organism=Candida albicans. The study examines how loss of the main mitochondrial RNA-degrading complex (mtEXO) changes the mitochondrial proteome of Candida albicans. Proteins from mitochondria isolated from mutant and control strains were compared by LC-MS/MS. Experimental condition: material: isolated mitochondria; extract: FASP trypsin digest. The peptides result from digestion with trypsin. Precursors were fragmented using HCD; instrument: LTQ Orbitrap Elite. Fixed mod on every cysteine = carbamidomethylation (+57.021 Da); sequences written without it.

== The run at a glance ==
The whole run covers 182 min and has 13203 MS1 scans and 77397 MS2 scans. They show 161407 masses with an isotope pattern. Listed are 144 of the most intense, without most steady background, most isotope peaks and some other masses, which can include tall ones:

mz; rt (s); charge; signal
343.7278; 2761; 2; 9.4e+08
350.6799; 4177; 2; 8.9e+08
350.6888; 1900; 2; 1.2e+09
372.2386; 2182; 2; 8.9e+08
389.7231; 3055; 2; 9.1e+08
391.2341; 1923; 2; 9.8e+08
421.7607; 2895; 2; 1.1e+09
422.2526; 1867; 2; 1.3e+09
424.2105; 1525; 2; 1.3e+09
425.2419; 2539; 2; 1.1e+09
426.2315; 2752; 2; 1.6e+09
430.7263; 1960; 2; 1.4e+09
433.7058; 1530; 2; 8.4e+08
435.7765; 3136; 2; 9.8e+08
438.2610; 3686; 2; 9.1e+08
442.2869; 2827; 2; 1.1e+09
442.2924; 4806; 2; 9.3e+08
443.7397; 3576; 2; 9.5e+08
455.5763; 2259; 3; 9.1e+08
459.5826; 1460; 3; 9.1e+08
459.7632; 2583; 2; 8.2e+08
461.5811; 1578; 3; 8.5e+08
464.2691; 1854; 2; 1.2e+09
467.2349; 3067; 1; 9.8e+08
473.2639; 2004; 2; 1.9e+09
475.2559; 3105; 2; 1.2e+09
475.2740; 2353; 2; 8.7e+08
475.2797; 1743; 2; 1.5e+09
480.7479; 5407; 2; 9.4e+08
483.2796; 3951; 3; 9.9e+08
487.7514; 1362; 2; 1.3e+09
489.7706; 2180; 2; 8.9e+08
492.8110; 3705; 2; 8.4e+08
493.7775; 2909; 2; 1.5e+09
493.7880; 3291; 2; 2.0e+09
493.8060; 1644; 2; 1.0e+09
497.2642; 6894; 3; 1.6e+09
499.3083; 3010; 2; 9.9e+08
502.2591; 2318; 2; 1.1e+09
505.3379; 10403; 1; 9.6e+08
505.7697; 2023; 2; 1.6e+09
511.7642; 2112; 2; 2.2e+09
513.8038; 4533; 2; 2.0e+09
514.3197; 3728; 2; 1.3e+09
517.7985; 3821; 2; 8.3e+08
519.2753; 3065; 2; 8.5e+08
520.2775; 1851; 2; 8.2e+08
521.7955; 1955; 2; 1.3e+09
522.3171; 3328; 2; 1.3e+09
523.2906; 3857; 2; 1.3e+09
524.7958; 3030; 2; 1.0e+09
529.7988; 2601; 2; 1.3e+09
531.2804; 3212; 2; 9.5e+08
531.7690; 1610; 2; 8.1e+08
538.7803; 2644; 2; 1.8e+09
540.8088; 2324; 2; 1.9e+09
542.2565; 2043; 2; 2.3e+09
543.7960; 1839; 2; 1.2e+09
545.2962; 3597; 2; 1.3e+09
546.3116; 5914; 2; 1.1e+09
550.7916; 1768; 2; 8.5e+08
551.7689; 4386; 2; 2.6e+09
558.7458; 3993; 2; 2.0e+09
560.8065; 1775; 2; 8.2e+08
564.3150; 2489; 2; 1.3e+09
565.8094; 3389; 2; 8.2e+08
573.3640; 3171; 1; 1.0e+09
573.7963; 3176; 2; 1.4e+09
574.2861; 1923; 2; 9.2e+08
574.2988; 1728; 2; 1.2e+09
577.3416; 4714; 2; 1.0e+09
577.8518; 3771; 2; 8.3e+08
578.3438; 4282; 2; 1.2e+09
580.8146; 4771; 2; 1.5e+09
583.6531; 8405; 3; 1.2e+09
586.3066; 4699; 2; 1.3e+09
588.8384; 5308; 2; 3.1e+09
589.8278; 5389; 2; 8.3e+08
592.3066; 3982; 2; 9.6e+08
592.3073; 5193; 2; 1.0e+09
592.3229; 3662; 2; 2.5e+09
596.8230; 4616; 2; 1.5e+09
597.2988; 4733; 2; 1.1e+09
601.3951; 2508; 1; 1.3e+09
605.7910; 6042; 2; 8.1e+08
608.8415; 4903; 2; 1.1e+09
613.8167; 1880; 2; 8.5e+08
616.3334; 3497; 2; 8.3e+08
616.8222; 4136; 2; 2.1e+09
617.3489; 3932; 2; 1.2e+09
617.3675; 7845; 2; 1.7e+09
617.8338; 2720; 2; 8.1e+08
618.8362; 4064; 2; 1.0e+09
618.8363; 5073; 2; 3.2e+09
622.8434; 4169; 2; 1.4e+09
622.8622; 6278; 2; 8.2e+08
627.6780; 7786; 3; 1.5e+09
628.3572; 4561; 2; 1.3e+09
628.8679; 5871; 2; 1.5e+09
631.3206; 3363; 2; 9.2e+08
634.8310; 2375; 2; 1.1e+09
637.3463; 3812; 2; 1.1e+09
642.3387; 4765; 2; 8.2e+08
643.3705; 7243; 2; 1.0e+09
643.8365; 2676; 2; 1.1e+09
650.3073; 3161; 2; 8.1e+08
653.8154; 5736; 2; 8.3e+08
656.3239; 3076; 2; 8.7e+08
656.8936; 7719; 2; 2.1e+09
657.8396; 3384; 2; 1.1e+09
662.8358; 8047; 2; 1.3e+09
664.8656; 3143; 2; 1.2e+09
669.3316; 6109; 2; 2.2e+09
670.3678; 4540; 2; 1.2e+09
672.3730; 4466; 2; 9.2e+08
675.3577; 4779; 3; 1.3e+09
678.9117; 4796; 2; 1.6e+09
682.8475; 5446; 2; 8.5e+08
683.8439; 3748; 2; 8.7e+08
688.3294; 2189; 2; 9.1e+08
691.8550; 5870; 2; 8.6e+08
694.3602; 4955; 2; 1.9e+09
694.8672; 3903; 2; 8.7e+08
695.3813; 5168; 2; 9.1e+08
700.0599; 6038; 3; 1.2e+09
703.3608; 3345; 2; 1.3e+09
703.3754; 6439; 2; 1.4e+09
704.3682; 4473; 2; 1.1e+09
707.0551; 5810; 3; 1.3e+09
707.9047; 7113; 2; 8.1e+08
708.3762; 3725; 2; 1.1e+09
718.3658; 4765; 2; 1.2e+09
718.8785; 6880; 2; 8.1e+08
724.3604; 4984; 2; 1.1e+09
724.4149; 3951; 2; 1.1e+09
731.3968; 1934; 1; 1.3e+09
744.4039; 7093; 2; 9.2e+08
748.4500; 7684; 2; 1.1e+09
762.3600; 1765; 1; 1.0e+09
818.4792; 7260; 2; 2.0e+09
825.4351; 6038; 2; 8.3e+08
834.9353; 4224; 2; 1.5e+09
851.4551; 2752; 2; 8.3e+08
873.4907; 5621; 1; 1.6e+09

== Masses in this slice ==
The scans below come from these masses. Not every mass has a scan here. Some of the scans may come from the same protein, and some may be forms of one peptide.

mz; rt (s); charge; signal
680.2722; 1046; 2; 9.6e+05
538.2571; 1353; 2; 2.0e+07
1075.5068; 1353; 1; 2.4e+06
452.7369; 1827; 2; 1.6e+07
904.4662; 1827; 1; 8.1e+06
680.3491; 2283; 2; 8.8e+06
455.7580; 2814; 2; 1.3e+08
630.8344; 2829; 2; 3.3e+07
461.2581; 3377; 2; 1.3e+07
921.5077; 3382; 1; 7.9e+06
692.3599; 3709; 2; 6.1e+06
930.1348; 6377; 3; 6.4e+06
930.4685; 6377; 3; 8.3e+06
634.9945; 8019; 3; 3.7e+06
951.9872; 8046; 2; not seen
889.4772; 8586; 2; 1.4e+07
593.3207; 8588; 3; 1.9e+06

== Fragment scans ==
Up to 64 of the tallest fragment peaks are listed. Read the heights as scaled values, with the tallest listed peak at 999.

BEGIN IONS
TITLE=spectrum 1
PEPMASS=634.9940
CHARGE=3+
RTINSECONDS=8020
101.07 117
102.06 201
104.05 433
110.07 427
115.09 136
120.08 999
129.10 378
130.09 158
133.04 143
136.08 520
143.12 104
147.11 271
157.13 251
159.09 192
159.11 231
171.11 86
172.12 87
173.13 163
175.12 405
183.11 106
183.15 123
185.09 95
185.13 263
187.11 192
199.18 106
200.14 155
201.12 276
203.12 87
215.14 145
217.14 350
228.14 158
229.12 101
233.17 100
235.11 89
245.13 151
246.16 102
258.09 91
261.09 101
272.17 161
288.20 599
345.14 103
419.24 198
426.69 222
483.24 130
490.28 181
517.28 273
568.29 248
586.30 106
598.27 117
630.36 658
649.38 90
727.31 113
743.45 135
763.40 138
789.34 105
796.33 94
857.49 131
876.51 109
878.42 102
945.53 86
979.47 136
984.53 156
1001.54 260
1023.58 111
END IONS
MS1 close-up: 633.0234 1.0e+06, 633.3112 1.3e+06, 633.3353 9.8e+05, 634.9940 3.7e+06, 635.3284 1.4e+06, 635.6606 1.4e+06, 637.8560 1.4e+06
Sequence: IAMETENIGSNILNDLR (99%)
Source protein: V-SNARE protein (VTI1, A0A1D8PJW1)
Labelled peaks:
y1 175.12
y2 288.20
y4 517.28
y5 630.36
y6 743.45
y7 857.49
y9 1001.54
b2 185.13
b7 789.34
y9-NH3 984.53
a2 157.13
imm(E) 102.06
imm(M) 104.05

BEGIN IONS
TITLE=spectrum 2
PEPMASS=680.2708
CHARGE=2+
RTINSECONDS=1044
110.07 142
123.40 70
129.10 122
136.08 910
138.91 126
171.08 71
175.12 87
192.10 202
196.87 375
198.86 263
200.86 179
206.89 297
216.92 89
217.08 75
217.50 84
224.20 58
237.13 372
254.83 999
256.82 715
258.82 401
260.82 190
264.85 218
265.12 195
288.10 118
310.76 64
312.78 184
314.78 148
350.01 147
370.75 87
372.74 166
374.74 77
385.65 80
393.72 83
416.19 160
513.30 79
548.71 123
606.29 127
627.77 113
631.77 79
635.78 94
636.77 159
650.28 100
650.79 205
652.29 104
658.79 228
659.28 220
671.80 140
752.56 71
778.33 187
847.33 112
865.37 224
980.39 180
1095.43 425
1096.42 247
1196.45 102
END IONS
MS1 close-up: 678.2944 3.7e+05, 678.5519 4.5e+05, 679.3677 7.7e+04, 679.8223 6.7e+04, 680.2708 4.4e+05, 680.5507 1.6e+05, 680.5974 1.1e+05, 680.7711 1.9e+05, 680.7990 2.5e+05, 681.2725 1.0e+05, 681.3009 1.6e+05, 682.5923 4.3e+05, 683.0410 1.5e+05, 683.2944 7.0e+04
Sequence: YTDDSGDSSEQR (99%)
Source protein: V-SNARE protein (VTI1, A0A1D8PJW1)
Labelled peaks:
y1 175.12
y5 606.29
y7 778.33
y8 865.37
y9 980.39
y10 1095.43
y11 1196.45
b2 265.12
a2 237.13
imm(Y) 136.08

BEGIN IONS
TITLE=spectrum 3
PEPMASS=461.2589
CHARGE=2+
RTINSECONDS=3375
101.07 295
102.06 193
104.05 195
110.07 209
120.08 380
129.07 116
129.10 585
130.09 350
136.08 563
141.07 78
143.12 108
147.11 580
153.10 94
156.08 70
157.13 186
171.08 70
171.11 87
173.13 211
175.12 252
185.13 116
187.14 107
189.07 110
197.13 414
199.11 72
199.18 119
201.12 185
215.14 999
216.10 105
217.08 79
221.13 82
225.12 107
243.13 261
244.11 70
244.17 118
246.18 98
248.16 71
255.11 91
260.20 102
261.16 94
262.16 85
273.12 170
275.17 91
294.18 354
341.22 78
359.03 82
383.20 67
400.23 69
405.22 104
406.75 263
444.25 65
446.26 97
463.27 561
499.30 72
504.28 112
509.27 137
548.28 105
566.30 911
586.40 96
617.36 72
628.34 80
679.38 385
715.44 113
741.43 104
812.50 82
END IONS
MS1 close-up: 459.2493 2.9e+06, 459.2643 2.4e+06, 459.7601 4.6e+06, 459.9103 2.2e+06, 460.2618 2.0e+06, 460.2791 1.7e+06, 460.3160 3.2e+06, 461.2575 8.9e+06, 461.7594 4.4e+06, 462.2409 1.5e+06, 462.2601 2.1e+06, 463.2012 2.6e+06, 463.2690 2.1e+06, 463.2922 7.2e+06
Sequence: ELIGSQFK (90%)
Source protein: Isa2p (ISA2, Q5ADN0)
Labelled peaks:
y1 147.11
y2 294.18
y4 509.27
y5 566.30
y6 679.38
b2 243.13
y1-H2O 129.10
y1-NH3 130.09
y3-NH3 405.22
y5-H2O 548.28
b2-H2O 225.12
a1 102.06
a2 215.14
internal-GSQ-H2O 255.11
internal-GSQ 273.12
imm(Q) 101.07
imm(F) 120.08

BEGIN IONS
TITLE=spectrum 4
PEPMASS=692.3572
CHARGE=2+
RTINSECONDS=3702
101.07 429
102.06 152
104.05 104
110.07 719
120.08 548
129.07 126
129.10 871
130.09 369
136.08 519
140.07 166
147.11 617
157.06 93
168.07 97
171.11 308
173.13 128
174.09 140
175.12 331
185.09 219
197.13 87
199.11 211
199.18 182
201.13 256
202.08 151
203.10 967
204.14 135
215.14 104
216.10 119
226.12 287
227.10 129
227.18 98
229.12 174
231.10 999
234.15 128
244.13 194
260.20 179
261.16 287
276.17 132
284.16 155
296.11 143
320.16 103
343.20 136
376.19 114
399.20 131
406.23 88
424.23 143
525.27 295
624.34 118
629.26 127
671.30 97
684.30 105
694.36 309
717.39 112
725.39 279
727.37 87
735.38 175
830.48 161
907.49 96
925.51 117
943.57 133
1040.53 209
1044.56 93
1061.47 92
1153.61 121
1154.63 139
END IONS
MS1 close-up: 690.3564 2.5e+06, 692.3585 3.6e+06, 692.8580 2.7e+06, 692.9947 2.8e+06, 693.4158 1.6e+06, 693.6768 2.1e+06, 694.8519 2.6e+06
Sequence: TELDTVTVTYNK (99%)
Source protein: V-SNARE protein (VTI1, A0A1D8PJW1)
Labelled peaks:
y1 147.11
y2 261.16
y3 424.23
y4 525.27
y5 624.34
y6 725.39
y8 925.51
y9 1040.53
y10 1153.61
b2 231.10
y1-H2O 129.10
y1-NH3 130.09
y2-NH3 244.13
y8-H2O 907.49
a2 203.10
imm(E) 102.06
imm(Y) 136.08
y10 isotope 1154.63

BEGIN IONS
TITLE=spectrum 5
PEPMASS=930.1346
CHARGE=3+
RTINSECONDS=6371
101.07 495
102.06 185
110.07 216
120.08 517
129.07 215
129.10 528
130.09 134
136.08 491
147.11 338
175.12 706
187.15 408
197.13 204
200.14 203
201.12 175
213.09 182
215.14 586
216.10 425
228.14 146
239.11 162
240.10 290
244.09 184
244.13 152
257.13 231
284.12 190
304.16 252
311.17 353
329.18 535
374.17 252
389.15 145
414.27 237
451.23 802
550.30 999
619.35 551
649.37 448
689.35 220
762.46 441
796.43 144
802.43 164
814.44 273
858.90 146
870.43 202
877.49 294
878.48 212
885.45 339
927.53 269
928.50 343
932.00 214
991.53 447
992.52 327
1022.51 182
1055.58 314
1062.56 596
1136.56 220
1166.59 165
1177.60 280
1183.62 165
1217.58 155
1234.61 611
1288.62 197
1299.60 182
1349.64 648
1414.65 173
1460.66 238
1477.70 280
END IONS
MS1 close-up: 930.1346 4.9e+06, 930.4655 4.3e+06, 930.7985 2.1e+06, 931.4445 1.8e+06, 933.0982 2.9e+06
Sequence: LTNIDKELQQQQDGDANDLVVFER (99%)
Source protein: Isa2p (ISA2, Q5ADN0)
Labelled peaks:
y1 175.12
y2 304.16
y3 451.23
y4 550.30
y5 649.37
y6 762.46
y7 877.49
y8 991.53
y9 1062.56
y10 1177.60
y11 1234.61
y12 1349.64
y13 1477.70
b2 215.14
b3 329.18
b7 814.44
b8 927.53
b9 1055.58
b10 1183.62
y11-NH3 1217.58
y13-NH3 1460.66
y15-NH3^2 858.90
b2-H2O 197.13
b3-H2O 311.17
b7-H2O 796.43
a2 187.15
internal-NI-CO 200.14
internal-TN 216.10
internal-NI 228.14
internal-QD 244.09
internal-DK 244.13
internal-QQ 257.13
imm(Q) 101.07
imm(E) 102.06
imm(F) 120.08

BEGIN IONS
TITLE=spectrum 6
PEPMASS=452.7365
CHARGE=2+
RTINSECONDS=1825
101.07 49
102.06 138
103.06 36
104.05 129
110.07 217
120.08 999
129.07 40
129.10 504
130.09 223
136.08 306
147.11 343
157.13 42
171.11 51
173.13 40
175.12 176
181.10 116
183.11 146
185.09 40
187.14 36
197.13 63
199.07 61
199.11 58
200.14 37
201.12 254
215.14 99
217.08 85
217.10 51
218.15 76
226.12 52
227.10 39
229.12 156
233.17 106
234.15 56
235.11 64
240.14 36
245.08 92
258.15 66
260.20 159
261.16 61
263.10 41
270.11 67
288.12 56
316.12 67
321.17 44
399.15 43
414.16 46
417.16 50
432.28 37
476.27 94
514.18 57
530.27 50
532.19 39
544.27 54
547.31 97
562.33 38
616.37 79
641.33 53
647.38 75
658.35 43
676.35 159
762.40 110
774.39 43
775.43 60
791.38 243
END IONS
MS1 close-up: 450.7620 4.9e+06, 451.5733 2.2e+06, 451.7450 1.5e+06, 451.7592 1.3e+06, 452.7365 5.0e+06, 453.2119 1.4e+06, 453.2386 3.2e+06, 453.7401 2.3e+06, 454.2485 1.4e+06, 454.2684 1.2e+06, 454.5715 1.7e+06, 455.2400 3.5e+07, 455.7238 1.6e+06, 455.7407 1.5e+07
Sequence: LDEASEIK (99%)
Source protein: non-specific serine/threonine protein kinase (YPK1, Q59QB9)
Labelled peaks:
y1 147.11
y2 260.20
y4 476.27
y5 547.31
y6 676.35
y7 791.38
b2 229.12
y1-H2O 129.10
y1-NH3 130.09
y6-H2O 658.35
a2 201.12
internal-EAS-H2O 270.11
internal-EAS 288.12
internal-DEA 316.12
internal-EASE 417.16
imm(E) 102.06

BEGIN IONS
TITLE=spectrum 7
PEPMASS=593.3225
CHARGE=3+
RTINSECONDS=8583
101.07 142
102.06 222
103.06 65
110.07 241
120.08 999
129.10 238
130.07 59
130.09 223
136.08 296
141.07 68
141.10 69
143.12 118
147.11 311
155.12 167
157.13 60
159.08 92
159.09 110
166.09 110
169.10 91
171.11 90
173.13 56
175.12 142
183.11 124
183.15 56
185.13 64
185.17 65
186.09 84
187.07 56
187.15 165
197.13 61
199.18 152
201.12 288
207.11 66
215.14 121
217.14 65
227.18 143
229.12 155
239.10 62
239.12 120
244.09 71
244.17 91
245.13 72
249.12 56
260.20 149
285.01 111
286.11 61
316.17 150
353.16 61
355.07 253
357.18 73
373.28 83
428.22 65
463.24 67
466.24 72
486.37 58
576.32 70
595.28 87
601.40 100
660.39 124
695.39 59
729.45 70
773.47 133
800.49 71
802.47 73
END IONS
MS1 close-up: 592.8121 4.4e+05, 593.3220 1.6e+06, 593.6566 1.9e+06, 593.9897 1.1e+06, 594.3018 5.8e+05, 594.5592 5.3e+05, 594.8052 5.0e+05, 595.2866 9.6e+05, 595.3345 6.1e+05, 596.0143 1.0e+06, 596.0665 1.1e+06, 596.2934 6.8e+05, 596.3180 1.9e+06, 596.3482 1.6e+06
Sequence: FPAFLEGTDAQDLLIK (99%)
Source protein: non-specific serine/threonine protein kinase (YPK1, Q59QB9)
Labelled peaks:
y1 147.11
y2 260.20
y3 373.28
y3^2 187.15
y4 486.37
y5 601.40
y6 729.45
y7 800.49
b2 245.13
b3 316.17
b4 463.24
b5 576.32
y1-H2O 129.10
y1-NH3 130.09
a2 217.14
internal-QDL 357.18
internal-AQDL 428.22
imm(Q) 101.07
imm(E) 102.06
imm(F) 120.08

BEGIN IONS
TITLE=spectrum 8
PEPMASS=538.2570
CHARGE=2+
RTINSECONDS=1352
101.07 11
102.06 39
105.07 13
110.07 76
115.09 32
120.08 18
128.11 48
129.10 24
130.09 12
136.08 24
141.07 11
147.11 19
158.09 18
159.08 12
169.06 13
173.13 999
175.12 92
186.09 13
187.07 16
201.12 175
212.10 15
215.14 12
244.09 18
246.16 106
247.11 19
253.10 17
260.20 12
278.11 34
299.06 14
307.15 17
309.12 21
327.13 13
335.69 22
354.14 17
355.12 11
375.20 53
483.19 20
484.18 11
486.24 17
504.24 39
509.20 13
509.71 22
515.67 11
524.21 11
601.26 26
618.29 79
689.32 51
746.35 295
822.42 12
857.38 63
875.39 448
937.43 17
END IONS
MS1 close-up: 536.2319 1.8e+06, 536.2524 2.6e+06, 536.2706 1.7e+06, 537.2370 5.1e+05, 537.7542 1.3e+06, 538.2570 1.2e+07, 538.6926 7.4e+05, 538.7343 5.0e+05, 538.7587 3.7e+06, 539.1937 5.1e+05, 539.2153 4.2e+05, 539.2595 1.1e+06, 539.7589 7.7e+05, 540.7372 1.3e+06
Sequence: SIEGANEEAR (99%)
Source protein: V-SNARE protein (VTI1, A0A1D8PJW1)
Labelled peaks:
y1 175.12
y2 246.16
y3 375.20
y4 504.24
y5 618.29
y6 689.32
y7 746.35
y8 875.39
b2 201.12
y1-NH3 158.09
y4-H2O 486.24
y5-NH3 601.26
y8-H2O 857.38
a2 173.13
internal-EG-CO 159.08
internal-EG-H2O 169.06
internal-AN 186.09
internal-EG 187.07
internal-NE 244.09
imm(E) 102.06

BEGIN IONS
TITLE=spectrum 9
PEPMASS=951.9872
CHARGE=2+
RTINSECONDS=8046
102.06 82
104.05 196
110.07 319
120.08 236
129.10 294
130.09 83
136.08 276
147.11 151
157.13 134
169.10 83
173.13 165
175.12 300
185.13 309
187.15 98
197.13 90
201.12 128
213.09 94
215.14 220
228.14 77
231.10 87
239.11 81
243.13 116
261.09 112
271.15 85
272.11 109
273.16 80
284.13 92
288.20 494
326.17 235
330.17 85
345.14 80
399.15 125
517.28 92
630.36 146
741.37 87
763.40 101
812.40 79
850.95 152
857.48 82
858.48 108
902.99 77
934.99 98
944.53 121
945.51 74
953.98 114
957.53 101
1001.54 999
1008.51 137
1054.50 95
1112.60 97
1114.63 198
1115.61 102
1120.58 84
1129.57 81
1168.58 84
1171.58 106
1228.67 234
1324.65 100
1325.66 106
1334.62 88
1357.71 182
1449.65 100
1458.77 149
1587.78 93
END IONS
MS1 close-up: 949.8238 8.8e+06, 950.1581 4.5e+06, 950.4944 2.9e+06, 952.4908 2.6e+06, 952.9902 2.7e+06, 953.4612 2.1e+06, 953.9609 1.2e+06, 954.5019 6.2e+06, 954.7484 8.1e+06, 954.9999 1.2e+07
The same neutral mass as scan 1, at another charge and at about the same time. The peaks in common include scan 1's b2, y1, y2, y4, y5, y7 and y9.
Sequence: IAMETENIGSNILNDLR (99%)
Source protein: V-SNARE protein (VTI1, A0A1D8PJW1)
Labelled peaks:
y1 175.12
y2 288.20
y4 517.28
y5 630.36
y7 857.48
y8 944.53
y9 1001.54
y10 1114.63
y11 1228.67
y12 1357.71
y13 1458.77
y14 1587.78
b2 185.13
a2 157.13
internal-TEN 345.14
imm(E) 102.06
imm(M) 104.05

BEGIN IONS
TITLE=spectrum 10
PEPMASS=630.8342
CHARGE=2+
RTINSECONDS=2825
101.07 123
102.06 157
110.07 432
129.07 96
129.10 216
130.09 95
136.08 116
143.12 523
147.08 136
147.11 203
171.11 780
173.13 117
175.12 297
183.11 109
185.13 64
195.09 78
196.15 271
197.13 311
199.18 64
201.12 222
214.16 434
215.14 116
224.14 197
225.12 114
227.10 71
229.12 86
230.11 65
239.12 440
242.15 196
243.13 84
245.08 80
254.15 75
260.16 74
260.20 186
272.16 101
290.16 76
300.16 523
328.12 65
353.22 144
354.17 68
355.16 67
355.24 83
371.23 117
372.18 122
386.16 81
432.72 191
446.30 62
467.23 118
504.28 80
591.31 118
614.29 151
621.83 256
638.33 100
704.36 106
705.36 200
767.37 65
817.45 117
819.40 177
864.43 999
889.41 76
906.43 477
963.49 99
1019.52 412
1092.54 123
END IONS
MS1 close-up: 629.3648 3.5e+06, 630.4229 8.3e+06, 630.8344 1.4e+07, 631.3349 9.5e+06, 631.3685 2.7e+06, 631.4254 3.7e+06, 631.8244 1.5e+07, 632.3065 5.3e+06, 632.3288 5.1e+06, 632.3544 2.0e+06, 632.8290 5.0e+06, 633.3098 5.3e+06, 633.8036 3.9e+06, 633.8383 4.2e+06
Sequence: QLLSNNSSLER (99%)
Source protein: V-SNARE protein (VTI1, A0A1D8PJW1)
Labelled peaks:
y1 175.12
y4 504.28
y5 591.31
y6 705.36
y7 819.40
y8 906.43
y9 1019.52
b2 242.15
b3 355.24
y8-NH3 889.41
b2-H2O 224.14
b2-NH3 225.12
a1 101.07
a2 214.16
prec-H2O^2 621.83
imm(E) 102.06

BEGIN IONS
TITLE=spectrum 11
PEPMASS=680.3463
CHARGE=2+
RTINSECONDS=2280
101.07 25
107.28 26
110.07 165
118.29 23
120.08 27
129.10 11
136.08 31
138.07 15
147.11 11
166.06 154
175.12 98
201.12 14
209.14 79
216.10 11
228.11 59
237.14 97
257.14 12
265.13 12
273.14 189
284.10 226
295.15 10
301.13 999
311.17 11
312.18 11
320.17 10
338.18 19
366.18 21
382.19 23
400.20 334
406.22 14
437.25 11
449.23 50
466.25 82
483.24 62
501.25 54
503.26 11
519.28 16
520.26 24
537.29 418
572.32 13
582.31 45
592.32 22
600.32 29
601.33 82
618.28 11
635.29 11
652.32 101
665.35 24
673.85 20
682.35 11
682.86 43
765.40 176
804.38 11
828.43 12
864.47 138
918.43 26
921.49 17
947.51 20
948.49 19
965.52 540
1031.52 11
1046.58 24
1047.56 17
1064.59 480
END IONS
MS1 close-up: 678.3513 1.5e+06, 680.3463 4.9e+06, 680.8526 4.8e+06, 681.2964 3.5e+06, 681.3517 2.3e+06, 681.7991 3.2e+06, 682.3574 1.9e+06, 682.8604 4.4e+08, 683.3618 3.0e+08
Sequence: ISQINSVDAEQR (90%)
Source protein: V-SNARE protein (VTI1, A0A1D8PJW1)
Labelled peaks:
y1 175.12
y4 503.26
y5 618.28
y7 804.38
y8 918.43
y9 1031.52
b2 201.12
b3-H2O 311.17
imm(Q) 101.07

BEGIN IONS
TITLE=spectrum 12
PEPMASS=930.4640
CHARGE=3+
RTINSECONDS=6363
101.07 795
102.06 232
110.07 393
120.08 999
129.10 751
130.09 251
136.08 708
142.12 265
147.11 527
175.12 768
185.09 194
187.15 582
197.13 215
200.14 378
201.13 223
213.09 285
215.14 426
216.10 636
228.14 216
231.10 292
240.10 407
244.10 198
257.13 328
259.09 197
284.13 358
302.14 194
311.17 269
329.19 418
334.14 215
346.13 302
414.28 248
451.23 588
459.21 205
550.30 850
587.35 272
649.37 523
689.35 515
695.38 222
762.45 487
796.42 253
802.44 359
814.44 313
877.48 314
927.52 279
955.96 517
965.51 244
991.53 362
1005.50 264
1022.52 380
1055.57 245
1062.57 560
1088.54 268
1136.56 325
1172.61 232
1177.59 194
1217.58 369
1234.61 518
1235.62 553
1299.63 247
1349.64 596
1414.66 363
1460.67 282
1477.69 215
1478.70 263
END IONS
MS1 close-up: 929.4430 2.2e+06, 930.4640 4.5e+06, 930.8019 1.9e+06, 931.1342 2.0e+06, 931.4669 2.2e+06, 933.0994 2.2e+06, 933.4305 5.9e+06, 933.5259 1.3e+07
Sequence: LTNIDKELQQQQDGDANDLVVFER as its M+1 isotope (35%); alternatively LTNIDKELQQQ(deam)QDGDANDLVVFER (25%); alternatively LTNIDKELQQ(deam)QQDGDANDLVVFER (25%); alternatively LTNIDKELQQQQ(deam)DGDANDLVVFER (15%)
A deamidated peptide is hard to tell from a heavier isotope of the unmodified one.
Source protein: Isa2p (ISA2, Q5ADN0)
Labelled peaks (first sequence):
y1 175.12
y3 451.23
y4 550.30
y5 649.37
y6 762.45
y7 877.48
y8 991.53
y9 1062.57
y10 1177.59
y11 1234.61
y12 1349.64
y13 1477.69
b2 215.14
b3 329.19
b7 814.44
b8 927.52
b9 1055.57
y11-NH3 1217.58
y13-NH3 1460.67
b2-H2O 197.13
b3-H2O 311.17
b7-H2O 796.42
a2 187.15
internal-NI-CO 200.14
internal-TN 216.10
internal-NI 228.14
internal-QD 244.10
internal-QQ 257.13
imm(Q) 101.07
imm(E) 102.06
imm(F) 120.08
y11 isotope 1235.62
y13 isotope 1478.70

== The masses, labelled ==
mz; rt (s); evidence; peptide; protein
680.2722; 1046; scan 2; YTDDSGDSSEQR; VTI1
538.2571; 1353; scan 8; SIEGANEEAR; VTI1
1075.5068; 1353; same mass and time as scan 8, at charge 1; SIEGANEEAR; VTI1
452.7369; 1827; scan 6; LDEASEIK; YPK1
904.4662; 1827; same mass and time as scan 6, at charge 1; LDEASEIK; YPK1
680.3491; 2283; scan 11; ISQINSVDAEQR; VTI1
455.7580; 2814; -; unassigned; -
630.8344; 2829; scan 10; QLLSNNSSLER; VTI1
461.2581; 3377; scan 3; ELIGSQFK; ISA2
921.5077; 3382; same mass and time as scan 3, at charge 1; ELIGSQFK; ISA2
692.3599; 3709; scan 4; TELDTVTVTYNK; VTI1
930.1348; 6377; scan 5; LTNIDKELQQQQDGDANDLVVFER; ISA2
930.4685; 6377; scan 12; LTNIDKELQQQQDGDANDLVVFER as its M+1 isotope (uncertain); ISA2
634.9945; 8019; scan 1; IAMETENIGSNILNDLR; VTI1
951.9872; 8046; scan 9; IAMETENIGSNILNDLR; VTI1
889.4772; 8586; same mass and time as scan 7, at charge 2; FPAFLEGTDAQDLLIK; YPK1
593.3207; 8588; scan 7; FPAFLEGTDAQDLLIK; YPK1

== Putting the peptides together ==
- Scans 1, 2, 4, 8, 9, 10 and 11: 6 peptides of V-SNARE protein (VTI1, A0A1D8PJW1). These scans cover residues 23-34, 40-49, 79-90, 106-117, 119-129 and 140-156 of its 217 residues.
- Scans 3, 5 and 12: 2 peptides of Isa2p (ISA2, Q5ADN0). These scans cover residues 147-170 and 196-203 of its 232 residues.
- Scans 6 and 7: 2 peptides of non-specific serine/threonine protein kinase (YPK1, Q59QB9). These scans cover residues 608-623 and 633-640 of its 712 residues.